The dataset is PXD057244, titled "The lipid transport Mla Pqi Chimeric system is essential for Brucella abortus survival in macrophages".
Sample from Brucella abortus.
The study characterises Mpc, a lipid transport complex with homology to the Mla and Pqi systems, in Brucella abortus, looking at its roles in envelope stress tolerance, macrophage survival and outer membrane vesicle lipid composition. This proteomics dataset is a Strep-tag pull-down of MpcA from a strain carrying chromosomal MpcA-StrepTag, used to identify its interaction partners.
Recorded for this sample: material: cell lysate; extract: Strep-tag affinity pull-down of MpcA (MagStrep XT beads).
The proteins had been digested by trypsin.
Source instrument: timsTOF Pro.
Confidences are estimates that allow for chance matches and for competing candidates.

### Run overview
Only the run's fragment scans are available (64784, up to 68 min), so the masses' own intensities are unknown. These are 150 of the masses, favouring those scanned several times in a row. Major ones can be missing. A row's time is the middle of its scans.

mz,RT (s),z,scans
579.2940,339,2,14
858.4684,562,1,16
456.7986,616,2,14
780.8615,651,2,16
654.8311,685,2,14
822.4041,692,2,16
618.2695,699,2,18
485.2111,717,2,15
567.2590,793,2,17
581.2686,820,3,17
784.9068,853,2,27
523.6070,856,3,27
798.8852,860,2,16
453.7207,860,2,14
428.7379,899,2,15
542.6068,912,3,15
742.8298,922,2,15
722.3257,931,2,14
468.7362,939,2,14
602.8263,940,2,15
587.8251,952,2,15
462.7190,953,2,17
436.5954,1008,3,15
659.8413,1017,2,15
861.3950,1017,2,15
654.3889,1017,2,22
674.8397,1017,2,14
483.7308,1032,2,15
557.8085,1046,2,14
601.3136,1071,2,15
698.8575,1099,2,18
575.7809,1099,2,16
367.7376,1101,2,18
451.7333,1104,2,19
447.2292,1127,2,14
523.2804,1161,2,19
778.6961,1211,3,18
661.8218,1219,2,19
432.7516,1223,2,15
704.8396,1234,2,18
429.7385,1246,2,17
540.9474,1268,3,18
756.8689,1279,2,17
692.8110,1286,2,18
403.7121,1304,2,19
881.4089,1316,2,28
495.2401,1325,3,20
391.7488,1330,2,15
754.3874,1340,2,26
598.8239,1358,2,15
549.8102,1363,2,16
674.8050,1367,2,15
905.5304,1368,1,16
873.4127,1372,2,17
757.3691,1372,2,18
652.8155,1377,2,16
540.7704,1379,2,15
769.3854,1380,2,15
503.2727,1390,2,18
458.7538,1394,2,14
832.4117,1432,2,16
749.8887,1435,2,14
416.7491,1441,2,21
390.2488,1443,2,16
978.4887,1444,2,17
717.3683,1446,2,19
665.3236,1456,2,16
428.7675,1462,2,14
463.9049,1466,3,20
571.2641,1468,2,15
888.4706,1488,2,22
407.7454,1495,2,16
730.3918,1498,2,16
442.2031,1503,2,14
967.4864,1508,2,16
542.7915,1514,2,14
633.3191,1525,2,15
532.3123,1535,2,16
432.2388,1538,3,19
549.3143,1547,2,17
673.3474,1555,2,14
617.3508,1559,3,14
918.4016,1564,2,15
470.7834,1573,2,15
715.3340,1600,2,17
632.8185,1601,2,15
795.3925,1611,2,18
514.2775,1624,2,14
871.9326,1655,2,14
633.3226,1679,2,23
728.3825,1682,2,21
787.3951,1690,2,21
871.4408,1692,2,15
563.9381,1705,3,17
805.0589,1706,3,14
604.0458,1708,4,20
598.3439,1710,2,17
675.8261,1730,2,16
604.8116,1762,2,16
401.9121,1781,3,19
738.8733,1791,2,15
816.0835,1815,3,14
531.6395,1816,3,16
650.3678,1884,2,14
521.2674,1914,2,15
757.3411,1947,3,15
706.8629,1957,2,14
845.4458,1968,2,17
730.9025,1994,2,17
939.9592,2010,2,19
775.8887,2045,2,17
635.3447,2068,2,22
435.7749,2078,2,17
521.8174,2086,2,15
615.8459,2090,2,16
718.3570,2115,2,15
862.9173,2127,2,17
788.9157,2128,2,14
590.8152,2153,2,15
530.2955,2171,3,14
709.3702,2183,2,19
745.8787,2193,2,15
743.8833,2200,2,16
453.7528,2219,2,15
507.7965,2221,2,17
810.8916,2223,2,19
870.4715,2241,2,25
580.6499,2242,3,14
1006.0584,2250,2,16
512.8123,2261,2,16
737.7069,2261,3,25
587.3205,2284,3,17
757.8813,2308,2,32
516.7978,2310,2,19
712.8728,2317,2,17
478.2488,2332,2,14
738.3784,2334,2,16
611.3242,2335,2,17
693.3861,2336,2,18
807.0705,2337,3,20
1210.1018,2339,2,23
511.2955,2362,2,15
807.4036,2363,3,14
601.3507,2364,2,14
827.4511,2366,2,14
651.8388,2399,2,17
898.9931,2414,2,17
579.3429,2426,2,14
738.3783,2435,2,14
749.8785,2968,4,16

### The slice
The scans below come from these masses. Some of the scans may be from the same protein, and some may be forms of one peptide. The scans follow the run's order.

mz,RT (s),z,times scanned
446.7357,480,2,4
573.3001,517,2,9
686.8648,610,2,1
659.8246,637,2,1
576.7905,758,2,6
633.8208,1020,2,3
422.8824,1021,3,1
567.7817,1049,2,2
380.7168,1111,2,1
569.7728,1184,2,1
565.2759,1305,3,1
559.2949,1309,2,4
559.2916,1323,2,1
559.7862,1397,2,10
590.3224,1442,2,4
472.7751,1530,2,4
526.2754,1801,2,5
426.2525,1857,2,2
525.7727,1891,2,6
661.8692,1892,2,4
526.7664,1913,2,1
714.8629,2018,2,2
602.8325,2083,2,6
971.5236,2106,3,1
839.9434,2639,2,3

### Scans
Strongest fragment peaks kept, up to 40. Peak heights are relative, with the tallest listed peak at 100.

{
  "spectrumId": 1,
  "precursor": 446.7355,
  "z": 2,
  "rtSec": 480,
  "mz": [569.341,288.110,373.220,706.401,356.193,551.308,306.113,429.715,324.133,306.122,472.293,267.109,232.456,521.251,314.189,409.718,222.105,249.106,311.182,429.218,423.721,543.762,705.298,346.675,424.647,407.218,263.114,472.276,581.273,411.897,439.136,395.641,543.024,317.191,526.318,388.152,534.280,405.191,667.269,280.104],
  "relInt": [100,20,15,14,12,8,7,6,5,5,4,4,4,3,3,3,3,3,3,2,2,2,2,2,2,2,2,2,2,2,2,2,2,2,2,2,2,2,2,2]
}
Possible identities:
- GEHPVPTR | 0.99
Protein: Hbd, 3-hydroxybutyryl-CoA dehydrogenase (hbd, Q57AT5)
Identified fragments:
373.22: y3
472.29: y4
569.34: y5
706.40: y6
324.13: b3
356.19: y3-17
306.12: b3-18
267.11: EH internal

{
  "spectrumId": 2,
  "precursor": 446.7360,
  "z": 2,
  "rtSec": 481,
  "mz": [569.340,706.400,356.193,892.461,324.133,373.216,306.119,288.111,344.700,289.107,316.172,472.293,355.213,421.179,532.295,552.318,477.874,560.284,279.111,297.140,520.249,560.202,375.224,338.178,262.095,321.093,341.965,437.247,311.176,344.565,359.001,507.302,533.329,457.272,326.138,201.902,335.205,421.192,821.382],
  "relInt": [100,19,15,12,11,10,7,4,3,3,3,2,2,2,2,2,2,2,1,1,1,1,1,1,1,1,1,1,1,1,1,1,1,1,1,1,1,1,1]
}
Same precursor as scan 1 and at about the same time. Recurring here: scan 1's b3, y3, y4, y5 and y6.
Possible identities:
- GEHPVPTR | 0.99
Protein: Hbd, 3-hydroxybutyryl-CoA dehydrogenase (hbd, Q57AT5)
Identified fragments:
373.22: y3
472.29: y4
569.34: y5
706.40: y6
324.13: b3
421.18: b4
520.25: b5
355.21: y3-18
356.19: y3-17
552.32: y5-17
344.70: y6-18^2+
306.12: b3-18
892.46: precursor

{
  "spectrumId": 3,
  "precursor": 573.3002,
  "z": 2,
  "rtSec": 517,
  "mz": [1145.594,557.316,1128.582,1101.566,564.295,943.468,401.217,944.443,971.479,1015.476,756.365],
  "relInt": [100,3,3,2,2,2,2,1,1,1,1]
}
Possible identities:
- LASTTDRPER | 0.90
Protein: Hbd, 3-hydroxybutyryl-CoA dehydrogenase (hbd, Q57AT5)
Identified fragments:
401.22: y3
557.32: y4
971.48: b9
756.37: y6-17
943.47: y8-18
944.44: y8-17
1015.48: y9-17
564.30: precursor-18^2+
1145.59: precursor

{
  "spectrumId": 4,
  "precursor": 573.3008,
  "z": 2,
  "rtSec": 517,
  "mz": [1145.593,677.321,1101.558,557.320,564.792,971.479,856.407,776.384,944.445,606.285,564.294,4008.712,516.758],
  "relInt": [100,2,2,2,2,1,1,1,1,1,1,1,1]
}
Possible identities:
- LASTTDRPER | 0.90
Protein: Hbd, 3-hydroxybutyryl-CoA dehydrogenase (hbd, Q57AT5)
Identified fragments:
557.32: y4
516.76: y9^2+
971.48: b9
944.45: y8-17
564.29: precursor-18^2+
564.79: precursor-17^2+
1145.59: precursor

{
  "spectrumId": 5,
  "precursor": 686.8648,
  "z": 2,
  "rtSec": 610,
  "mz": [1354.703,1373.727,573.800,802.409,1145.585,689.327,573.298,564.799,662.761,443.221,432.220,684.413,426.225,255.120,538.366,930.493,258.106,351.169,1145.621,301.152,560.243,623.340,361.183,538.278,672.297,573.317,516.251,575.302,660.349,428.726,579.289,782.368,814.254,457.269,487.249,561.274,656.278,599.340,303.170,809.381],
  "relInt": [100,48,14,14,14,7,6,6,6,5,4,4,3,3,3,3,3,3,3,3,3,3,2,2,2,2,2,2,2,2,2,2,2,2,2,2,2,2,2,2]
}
Possible identities:
- QVASGKLQEEQR | 0.90
Protein: Hbd, 3-hydroxybutyryl-CoA dehydrogenase (hbd, Q57AT5)
Identified fragments:
432.22: y3
689.33: y5
802.41: y6
930.49: y7
1145.59: y10
573.30: y10^2+
443.22: b5
684.41: b7
672.30: y5-17

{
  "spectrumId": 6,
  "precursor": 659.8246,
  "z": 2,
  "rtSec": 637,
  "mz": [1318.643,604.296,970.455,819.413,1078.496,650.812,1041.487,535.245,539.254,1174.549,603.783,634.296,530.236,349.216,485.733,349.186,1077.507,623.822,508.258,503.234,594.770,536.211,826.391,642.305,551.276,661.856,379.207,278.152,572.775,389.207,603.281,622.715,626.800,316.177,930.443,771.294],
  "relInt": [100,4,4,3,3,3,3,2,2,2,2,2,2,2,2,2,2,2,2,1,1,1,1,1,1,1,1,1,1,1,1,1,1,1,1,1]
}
Possible identities:
- LQEEQRADAMK | 0.99
Protein: Hbd, 3-hydroxybutyryl-CoA dehydrogenase (hbd, Q57AT5)
Identified fragments:
278.15: y2
349.19: y3
535.25: y5
819.41: y7
1077.51: y9
539.25: y9^2+
603.28: y10^2+
970.46: b8
485.73: b8^2+
1041.49: b9
930.44: y8-18
594.77: y10-17^2+
650.81: precursor-18^2+
1318.64: precursor

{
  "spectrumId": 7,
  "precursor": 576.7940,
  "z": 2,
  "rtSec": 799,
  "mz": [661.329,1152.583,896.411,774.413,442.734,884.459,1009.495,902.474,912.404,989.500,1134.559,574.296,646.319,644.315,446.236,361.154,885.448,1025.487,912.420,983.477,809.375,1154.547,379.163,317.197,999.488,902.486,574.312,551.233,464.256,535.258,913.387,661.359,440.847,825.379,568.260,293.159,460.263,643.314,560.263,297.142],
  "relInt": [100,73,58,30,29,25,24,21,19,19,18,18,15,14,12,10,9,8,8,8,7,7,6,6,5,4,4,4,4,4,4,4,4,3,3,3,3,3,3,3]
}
Possible identities:
- YSQLSQEAAR | 0.90
Protein: Pantothenate kinase (coaA, Q57AH1)
Identified fragments:
317.20: y3
446.24: y4
574.30: y5
661.33: y6
774.41: y7
902.47: y8
989.50: y9
379.16: b3
643.31: y6-18
884.46: y8-18
885.45: y8-17
442.73: y8-18^2+
361.15: b3-18

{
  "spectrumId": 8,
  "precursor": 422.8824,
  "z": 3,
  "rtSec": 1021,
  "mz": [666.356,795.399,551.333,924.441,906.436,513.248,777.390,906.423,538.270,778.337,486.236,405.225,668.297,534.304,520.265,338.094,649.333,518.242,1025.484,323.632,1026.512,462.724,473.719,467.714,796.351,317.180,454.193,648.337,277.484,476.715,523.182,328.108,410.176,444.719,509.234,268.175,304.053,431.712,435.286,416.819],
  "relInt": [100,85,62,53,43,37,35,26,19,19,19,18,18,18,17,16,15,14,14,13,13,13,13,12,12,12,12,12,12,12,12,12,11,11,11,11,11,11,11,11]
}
Possible identities:
- GIATEEDTFRK | 0.99
Protein: Hbd, 3-hydroxybutyryl-CoA dehydrogenase (hbd, Q57AT5)
Identified fragments:
551.33: y4
666.36: y5
795.40: y6
924.44: y7
462.72: y7^2+
1025.48: y8
513.25: y8^2+
534.30: y4-17
649.33: y5-17
777.39: y6-18
906.44: y7-18
405.23: TFR internal

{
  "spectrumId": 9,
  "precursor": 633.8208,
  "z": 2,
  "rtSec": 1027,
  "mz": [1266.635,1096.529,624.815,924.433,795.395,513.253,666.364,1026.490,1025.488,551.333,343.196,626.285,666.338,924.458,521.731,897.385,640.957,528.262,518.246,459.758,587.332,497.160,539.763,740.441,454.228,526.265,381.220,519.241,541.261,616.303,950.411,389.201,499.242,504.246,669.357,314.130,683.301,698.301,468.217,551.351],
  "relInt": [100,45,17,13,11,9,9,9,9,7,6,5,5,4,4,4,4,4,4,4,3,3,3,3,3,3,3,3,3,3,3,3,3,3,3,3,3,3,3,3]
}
The same neutral mass as scan 8, at another charge and at about the same time. The peaks in common include that scan's y4, y5, y6, y7, y8 and y8^2+.
Possible identities:
- GIATEEDTFRK | 0.99
Protein: Hbd, 3-hydroxybutyryl-CoA dehydrogenase (hbd, Q57AT5)
Identified fragments:
551.33: y4
666.36: y5
795.40: y6
924.43: y7
1025.49: y8
513.25: y8^2+
1096.53: y9
343.20: b4
389.20: y6-18^2+
504.25: y8-18^2+
539.76: y9-18^2+
454.23: b5-18
698.30: b7-18
624.82: precursor-18^2+
1266.64: precursor
1026.49: y8 M+1

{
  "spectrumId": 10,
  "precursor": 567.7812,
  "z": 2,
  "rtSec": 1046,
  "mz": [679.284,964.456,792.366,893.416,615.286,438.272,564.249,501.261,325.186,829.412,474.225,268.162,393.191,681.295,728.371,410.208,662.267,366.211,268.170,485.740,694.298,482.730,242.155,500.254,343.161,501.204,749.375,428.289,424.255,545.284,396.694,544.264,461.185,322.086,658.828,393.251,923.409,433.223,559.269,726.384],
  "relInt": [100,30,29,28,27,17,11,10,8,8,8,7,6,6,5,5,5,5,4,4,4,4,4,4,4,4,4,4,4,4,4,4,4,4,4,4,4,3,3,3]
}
Possible identities:
- GIATIN(deam)GNM(ox)AR | 0.95
- GIATINGN(deam)M(ox)AR | 0.05
Protein: Hbd, 3-hydroxybutyryl-CoA dehydrogenase (hbd, Q57AT5)
Identified fragments (best match):
393.19: y3
564.25: y5
679.28: y6
792.37: y7
396.69: y7^2+
893.42: y8
964.46: y9
482.73: y9^2+
242.16: b3
615.29: y6-64
662.27: y6-17
728.37: y7-64
829.41: y8-64
474.23: y9-17^2+
325.19: b4-18
438.27: b5-18
559.27: precursor-17^2+

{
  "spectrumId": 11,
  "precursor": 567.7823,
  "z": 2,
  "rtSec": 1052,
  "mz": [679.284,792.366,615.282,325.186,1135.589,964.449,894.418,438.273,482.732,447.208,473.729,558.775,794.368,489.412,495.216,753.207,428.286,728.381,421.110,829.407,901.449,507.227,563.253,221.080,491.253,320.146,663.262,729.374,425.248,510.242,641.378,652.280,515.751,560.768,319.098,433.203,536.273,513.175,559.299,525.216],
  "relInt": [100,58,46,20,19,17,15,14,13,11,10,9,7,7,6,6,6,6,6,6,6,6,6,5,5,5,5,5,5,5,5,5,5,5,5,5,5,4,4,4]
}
Same precursor as scan 10 and at about the same time. Recurring here: scan 10's y6, y7, y9 and y9^2+.
Possible identities:
- GIATIN(deam)GNM(ox)AR | 0.90
- GIATINGN(deam)M(ox)AR | 0.05
Protein: Hbd, 3-hydroxybutyryl-CoA dehydrogenase (hbd, Q57AT5)
Identified fragments (best match):
507.23: y4
679.28: y6
792.37: y7
447.21: y8^2+
964.45: y9
482.73: y9^2+
615.28: y6-64
473.73: y9-18^2+
325.19: b4-18
438.27: b5-18
558.78: precursor-18^2+

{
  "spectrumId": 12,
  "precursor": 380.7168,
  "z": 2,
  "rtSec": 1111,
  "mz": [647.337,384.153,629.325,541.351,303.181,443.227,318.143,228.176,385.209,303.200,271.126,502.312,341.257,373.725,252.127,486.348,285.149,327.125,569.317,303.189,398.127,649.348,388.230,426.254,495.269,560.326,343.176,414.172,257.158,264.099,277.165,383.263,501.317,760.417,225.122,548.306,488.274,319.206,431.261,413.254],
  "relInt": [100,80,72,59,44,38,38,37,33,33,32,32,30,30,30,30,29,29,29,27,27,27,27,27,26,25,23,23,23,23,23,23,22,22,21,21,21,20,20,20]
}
Possible identities: unassigned

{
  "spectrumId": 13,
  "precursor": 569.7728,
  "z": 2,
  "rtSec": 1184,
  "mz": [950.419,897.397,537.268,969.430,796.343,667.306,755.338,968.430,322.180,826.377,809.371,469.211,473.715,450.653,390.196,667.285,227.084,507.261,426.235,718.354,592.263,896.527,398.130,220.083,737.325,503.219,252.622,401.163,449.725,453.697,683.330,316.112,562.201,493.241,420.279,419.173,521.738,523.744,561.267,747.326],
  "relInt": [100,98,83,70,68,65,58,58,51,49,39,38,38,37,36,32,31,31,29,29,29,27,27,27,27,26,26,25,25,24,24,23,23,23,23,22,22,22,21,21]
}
Compared with scan 8, the neutral mass is about 128.09 Da lighter. Shifted by that mass: that scan's y6 to 667.31 (y5 here), y7 to 796.34 (y6 here), y8 to 897.40 (y7 here).
Possible identities:
- GIATEEDTFR | 0.90
Protein: Hbd, 3-hydroxybutyryl-CoA dehydrogenase (hbd, Q57AT5)
Identified fragments:
667.31: y5
796.34: y6
897.40: y7
968.43: y8
950.42: y8-18
561.27: precursor-17^2+
969.43: y8 M+1

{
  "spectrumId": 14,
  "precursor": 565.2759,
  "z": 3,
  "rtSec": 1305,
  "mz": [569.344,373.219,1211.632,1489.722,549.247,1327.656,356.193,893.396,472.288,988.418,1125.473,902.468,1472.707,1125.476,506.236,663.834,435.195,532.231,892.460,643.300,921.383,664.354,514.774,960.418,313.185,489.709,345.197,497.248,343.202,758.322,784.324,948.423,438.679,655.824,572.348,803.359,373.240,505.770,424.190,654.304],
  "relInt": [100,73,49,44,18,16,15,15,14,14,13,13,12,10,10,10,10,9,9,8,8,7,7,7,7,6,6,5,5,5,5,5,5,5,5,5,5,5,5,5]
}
Compared with scan 2, this peptide measures about 801.35 Da heavier. The peaks in common include that scan's y3, y4 and y5. Moved by the same mass: scan 2's b3 to 1125.48 (b9 here).
Possible identities:
- GFYDYRGEHPVPTR | 0.99
Protein: Hbd, 3-hydroxybutyryl-CoA dehydrogenase (hbd, Q57AT5)
Identified fragments:
373.22: y3
472.29: y4
569.34: y5
892.46: y8
1211.63: y10
663.83: y11^2+
1489.72: y12
497.25: y12^3+
988.42: b8
1125.48: b9
356.19: y3-17
345.20: y6-17^2+
1472.71: y12-17
960.42: a8
506.24: YRGE internal

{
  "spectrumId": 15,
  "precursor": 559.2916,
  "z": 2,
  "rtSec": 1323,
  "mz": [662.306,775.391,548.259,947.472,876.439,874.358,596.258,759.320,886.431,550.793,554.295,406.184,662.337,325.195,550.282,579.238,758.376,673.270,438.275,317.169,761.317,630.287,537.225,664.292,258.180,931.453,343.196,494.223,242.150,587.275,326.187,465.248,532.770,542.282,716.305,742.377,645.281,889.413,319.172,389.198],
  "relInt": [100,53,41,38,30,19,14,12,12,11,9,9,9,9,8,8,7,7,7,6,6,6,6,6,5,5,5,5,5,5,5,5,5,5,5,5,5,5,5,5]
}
Compared with scan 10, the neutral mass is about 16.98 Da lighter. Shared peaks include scan 10's b3. Shifted by that mass: that scan's y6 to 662.31, y7 to 775.39, y8 to 876.44, y9 to 947.47.
Possible identities:
- GIATINGNMAR | 0.99
Protein: Hbd, 3-hydroxybutyryl-CoA dehydrogenase (hbd, Q57AT5)
Identified fragments:
548.26: y5
662.31: y6
775.39: y7
876.44: y8
947.47: y9
242.15: b3
343.20: b4
645.28: y6-17
758.38: y7-17
438.28: b5-18
550.28: precursor-18^2+

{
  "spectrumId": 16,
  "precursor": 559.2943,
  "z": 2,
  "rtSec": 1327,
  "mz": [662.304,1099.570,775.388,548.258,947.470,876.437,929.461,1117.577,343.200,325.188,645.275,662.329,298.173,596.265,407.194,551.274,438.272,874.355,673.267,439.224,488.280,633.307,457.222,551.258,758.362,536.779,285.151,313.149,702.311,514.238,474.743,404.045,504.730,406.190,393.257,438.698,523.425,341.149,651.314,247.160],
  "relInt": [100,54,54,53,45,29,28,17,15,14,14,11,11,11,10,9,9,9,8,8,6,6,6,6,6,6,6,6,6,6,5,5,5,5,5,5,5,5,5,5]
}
The same precursor as scan 15 and at about the same time. Shared peaks include scan 15's b4, y5, y6, y7, y8 and y9.
Possible identities:
- GIATINGNMAR | 0.99
Protein: Hbd, 3-hydroxybutyryl-CoA dehydrogenase (hbd, Q57AT5)
Identified fragments:
548.26: y5
662.30: y6
775.39: y7
876.44: y8
947.47: y9
343.20: b4
645.28: y6-17
758.36: y7-17
929.46: y9-18
325.19: b4-18
438.27: b5-18
1117.58: precursor

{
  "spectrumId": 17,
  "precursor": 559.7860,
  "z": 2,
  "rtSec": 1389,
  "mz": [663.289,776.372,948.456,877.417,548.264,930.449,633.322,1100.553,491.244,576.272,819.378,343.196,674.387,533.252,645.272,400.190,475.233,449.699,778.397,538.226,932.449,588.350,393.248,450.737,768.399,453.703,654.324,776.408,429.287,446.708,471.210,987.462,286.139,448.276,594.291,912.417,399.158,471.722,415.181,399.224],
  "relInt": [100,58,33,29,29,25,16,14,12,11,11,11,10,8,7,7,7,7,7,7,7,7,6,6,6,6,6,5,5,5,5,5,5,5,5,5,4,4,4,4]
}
Against scan 16, this peptide measures about 0.98 Da heavier. The peaks in common include that scan's b4 and y5. Shifted by that mass: scan 16's y6 to 663.29, y7 to 776.37, y8 to 877.42, y9 to 948.46.
Possible identities:
- GIATIN(deam)GNMAR | 0.99
Protein: Hbd, 3-hydroxybutyryl-CoA dehydrogenase (hbd, Q57AT5)
Identified fragments:
491.24: y4
548.26: y5
663.29: y6
776.37: y7
877.42: y8
948.46: y9
343.20: b4
930.45: y9-18
286.14: IN(deam)G internal

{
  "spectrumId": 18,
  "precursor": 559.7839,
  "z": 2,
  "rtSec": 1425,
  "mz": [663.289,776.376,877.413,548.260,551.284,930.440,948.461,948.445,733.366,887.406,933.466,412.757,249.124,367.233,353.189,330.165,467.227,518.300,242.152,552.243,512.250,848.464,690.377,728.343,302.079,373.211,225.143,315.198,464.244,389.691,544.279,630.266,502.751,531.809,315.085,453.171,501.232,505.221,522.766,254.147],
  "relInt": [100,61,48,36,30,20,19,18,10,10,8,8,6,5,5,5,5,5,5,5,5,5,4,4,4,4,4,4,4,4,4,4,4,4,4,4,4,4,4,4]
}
The same precursor as scan 17. Shared peaks include that scan's y5, y6, y7, y8 and y9.
Possible identities:
- GIATIN(deam)GNMAR | 0.99
Protein: Hbd, 3-hydroxybutyryl-CoA dehydrogenase (hbd, Q57AT5)
Identified fragments:
548.26: y5
663.29: y6
776.38: y7
877.41: y8
948.46: y9
242.15: b3
930.44: y9-18
522.77: y10-17^2+
330.17: TIN(deam) internal

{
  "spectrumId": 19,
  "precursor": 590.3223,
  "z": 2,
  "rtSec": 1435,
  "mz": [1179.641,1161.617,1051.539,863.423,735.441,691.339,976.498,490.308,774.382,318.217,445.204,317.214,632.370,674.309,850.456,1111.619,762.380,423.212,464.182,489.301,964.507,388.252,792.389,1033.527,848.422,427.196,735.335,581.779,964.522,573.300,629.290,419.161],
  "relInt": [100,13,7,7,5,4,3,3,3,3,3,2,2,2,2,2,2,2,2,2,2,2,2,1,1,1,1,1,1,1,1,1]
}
Possible identities:
- KSNDFVTALGK | 0.99
Protein: Hbd, 3-hydroxybutyryl-CoA dehydrogenase (hbd, Q57AT5)
Identified fragments:
317.21: y3
388.25: y4
489.30: y5
735.44: y7
850.46: y8
964.51: y9
1051.54: y10
445.20: b4
691.34: b6
792.39: b7
863.42: b8
976.50: b9
1033.53: b10
427.20: b4-18
674.31: b6-17
774.38: b7-18
423.21: b8-18^2+
1179.64: precursor

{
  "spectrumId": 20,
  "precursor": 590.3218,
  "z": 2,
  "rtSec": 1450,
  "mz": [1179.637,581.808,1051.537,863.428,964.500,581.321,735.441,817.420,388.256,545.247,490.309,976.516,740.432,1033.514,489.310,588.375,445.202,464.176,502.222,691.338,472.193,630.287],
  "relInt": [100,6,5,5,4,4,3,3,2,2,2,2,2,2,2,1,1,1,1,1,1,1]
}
The same precursor as scan 19 and at about the same time. Recurring here: scan 19's b8, b9, b10, y4, y5, y7, y9 and y10.
Possible identities:
- KSNDFVTALGK | 0.99
Protein: Hbd, 3-hydroxybutyryl-CoA dehydrogenase (hbd, Q57AT5)
Identified fragments:
388.26: y4
489.31: y5
588.38: y6
735.44: y7
964.50: y9
1051.54: y10
445.20: b4
691.34: b6
863.43: b8
976.52: b9
1033.51: b10
581.32: precursor-18^2+
581.81: precursor-17^2+
1179.64: precursor
464.18: SNDF internal

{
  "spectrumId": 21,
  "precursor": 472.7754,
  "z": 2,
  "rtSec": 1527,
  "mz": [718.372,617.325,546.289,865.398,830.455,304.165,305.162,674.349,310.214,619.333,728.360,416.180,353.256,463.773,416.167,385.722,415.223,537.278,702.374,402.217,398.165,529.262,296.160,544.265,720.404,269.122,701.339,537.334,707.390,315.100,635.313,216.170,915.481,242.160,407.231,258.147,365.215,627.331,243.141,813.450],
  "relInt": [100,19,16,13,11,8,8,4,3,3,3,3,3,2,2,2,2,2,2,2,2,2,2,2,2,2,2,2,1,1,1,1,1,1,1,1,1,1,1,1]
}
Possible identities:
- LITALEER | 0.99
Protein: LexA repressor (lexA, Q57CZ5)
Identified fragments:
304.17: y2
546.29: y4
617.33: y5
718.37: y6
416.18: y3-17
529.26: y4-17
701.34: y6-17
813.45: y7-18
407.23: y7-18^2+
310.21: b3-18
463.77: precursor-18^2+

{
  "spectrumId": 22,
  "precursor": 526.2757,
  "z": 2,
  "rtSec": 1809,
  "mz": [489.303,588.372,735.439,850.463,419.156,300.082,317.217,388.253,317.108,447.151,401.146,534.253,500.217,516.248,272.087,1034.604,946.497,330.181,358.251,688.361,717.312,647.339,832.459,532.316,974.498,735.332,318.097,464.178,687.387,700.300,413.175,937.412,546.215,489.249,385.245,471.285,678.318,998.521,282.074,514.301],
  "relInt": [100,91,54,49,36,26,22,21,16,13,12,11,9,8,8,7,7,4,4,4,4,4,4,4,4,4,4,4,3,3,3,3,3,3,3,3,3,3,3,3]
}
Against scan 20, the neutral mass is about 128.09 Da lighter. The peaks in common include that scan's y4, y5, y6 and y7. Shifted by that mass: scan 20's b4 to 317.11 (b3 here), b8 to 735.33 (b7 here).
Possible identities:
- SNDFVTALGK | 0.99
Protein: Hbd, 3-hydroxybutyryl-CoA dehydrogenase (hbd, Q57AT5)
Identified fragments:
317.22: y3
388.25: y4
489.30: y5
588.37: y6
735.44: y7
850.46: y8
317.11: b3
464.18: b4
735.33: b7
471.29: y5-18
832.46: y8-18
946.50: y9-18
300.08: b3-17
447.15: b4-17
546.22: b5-17
717.31: b7-18
385.25: VTAL internal

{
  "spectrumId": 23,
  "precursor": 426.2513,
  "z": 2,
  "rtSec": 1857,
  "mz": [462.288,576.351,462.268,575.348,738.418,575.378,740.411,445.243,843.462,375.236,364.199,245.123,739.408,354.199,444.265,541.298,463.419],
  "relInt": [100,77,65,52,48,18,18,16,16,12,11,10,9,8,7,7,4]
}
Possible identities:
- IYLSLSR | 0.99
Protein: Pantothenate kinase (coaA, Q57AH1)
Identified fragments:
375.24: y3
462.27: y4
575.35: y5
738.42: y6
245.12: y2-17
444.27: y4-18
445.24: y4-17

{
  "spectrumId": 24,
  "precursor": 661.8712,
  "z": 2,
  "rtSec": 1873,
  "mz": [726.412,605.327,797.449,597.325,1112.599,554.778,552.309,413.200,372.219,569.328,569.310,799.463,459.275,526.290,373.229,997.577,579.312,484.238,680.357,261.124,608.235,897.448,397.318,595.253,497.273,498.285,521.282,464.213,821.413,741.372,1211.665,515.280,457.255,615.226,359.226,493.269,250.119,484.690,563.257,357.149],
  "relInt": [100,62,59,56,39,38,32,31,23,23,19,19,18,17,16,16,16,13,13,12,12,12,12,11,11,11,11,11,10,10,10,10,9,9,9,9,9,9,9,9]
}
Possible identities:
- LPDSIAPGLSPQK | 0.99
Protein: LexA repressor (lexA, Q57CZ5)
Identified fragments:
372.22: y3
726.41: y7
797.45: y8
997.58: y10
1112.60: y11
605.33: y12^2+
413.20: b4
526.29: b5
597.33: b6
579.31: b6-18
569.33: a6
484.24: PDSIA internal

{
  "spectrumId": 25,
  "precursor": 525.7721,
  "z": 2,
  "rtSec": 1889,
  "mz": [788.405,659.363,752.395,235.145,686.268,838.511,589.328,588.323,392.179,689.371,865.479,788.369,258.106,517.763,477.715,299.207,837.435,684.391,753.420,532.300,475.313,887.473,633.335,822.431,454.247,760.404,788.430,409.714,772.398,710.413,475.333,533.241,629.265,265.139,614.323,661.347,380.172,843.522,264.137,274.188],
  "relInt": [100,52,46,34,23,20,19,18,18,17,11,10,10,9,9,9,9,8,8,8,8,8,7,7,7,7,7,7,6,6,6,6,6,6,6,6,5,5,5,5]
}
Possible identities:
- YVEAGWLGR | 0.99
Protein: Hbd, 3-hydroxybutyryl-CoA dehydrogenase (hbd, Q57AT5)
Identified fragments:
588.32: y5
659.36: y6
788.41: y7
887.47: y8
392.18: b3
235.15: a2
258.11: EAG internal

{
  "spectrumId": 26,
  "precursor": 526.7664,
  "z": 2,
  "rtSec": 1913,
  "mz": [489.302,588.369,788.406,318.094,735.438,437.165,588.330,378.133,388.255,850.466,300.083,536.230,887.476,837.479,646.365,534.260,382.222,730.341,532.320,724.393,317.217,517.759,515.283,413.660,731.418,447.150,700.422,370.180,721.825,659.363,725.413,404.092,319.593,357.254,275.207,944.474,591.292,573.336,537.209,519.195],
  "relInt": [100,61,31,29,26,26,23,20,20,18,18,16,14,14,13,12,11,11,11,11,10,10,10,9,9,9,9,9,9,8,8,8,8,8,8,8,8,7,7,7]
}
Compared with scan 22, this peptide measures about 0.98 Da heavier. Recurring here: scan 22's y3, y4, y5, y6, y7 and y8. Moved by the same mass: that scan's b3 to 318.09.
Possible identities:
- SN(deam)DFVTALGK | 0.98
Protein: Hbd, 3-hydroxybutyryl-CoA dehydrogenase (hbd, Q57AT5)
Identified fragments:
317.22: y3
388.26: y4
489.30: y5
588.37: y6
735.44: y7
850.47: y8
318.09: b3
300.08: b3-18
447.15: b4-18
517.76: precursor-18^2+

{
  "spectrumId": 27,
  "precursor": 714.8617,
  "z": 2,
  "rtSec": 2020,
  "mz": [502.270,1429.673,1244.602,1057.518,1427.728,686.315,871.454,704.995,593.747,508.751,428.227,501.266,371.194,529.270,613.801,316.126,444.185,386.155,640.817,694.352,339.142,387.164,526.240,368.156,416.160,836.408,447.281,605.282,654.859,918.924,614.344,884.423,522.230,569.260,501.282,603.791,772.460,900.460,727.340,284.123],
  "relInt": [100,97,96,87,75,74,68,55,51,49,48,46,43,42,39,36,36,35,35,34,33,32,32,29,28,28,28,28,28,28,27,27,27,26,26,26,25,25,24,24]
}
Possible identities: no peptide assigned

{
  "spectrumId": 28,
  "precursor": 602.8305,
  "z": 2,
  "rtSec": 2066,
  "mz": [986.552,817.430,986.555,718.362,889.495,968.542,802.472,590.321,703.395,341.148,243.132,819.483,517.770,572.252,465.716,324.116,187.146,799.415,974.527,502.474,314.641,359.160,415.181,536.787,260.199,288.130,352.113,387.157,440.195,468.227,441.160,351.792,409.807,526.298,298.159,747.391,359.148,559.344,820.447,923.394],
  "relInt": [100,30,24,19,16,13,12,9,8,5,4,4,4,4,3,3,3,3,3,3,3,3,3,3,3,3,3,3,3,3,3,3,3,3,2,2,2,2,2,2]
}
Possible identities:
- FAPSVIEGSLGK | 0.90
Protein: LexA repressor (lexA, Q57CZ5)
Identified fragments:
590.32: y6
703.40: y7
802.47: y8
889.50: y9
986.55: y10
968.54: y10-18
298.16: b3-18
243.13: IE internal

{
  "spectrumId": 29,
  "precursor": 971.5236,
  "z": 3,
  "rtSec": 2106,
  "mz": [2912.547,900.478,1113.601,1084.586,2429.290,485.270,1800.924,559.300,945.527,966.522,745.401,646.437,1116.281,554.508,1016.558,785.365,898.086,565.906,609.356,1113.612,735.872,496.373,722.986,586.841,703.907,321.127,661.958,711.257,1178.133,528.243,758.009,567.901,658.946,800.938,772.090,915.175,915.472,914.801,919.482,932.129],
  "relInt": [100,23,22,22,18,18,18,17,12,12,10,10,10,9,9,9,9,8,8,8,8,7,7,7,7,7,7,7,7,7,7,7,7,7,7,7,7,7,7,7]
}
Possible identities:
- VASVQPVRPAPAPQNSEAPATVSVPVMGR | 0.60
Protein: LexA repressor (lexA, Q57CZ5), if the peptide is right
Identified fragments:
559.30: y5
745.40: y7
945.53: y9
1016.56: y10
1113.61: y11
485.27: b5
900.48: b18^2+
1084.59: b22^2+
2912.55: precursor

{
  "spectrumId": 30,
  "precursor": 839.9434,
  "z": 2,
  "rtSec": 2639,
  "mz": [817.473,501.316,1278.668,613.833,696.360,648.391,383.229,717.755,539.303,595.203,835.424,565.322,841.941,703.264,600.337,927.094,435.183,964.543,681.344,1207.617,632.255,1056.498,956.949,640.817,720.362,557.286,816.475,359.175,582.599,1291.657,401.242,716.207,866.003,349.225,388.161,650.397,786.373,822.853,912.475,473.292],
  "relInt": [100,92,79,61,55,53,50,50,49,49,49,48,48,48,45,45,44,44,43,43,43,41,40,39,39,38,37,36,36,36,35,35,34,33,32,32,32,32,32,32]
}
Possible identities:
- TVTVAEDFPAFIVNR | 0.90
Protein: Hbd, 3-hydroxybutyryl-CoA dehydrogenase (hbd, Q57AT5)
Identified fragments:
501.32: y4
648.39: y5
816.48: y7
1207.62: y10
1278.67: y11
401.24: b4
1291.66: b12
383.23: b4-18

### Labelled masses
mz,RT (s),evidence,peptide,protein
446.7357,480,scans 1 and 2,GEHPVPTR,hbd
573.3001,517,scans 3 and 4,LASTTDRPER,hbd
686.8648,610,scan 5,QVASGKLQEEQR,hbd
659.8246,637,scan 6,LQEEQRADAMK,hbd
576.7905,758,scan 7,YSQLSQEAAR,coaA
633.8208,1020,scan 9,GIATEEDTFRK,hbd
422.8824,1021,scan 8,GIATEEDTFRK,hbd
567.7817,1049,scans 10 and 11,GIATIN(deam)GNM(ox)AR (site uncertain),hbd
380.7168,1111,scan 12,unlabelled,-
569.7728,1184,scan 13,GIATEEDTFR,hbd
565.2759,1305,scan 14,GFYDYRGEHPVPTR,hbd
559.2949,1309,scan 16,GIATINGNMAR,hbd
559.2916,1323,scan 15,GIATINGNMAR,hbd
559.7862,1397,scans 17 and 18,GIATIN(deam)GNMAR,hbd
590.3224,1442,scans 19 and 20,KSNDFVTALGK,hbd
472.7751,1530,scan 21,LITALEER,lexA
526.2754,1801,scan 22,SNDFVTALGK,hbd
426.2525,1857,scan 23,IYLSLSR,coaA
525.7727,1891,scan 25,YVEAGWLGR,hbd
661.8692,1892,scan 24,LPDSIAPGLSPQK,lexA
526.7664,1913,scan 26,SN(deam)DFVTALGK,hbd
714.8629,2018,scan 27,unlabelled,-
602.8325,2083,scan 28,FAPSVIEGSLGK,lexA
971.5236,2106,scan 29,VASVQPVRPAPAPQNSEAPATVSVPVMGR (uncertain),"lexA, if the peptide is right"
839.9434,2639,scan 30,TVTVAEDFPAFIVNR,hbd

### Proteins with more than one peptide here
- Scans 1, 2, 3, 4, 5, 6, 8, 9, 10, 11, 13, 14, 15, 16, 17, 18, 19, 20, 22, 25, 26 and 30: 12 peptides of Hbd, 3-hydroxybutyryl-CoA dehydrogenase (hbd, Q57AT5). These scans cover residues 42-69, 126-135, 156-191, 265-273 and 278-291 of its 291 residues.
- Scans 7 and 23: 2 peptides of Pantothenate kinase (coaA, Q57AH1). These scans cover residues 58-64 and 267-276 of its 322 residues.
- Scans 21, 24 and 28: 3 peptides of LexA repressor (lexA, Q57CZ5). These scans cover residues 44-51, 69-81 and 83-94 of its 240 residues. Scan 29 may belong here too.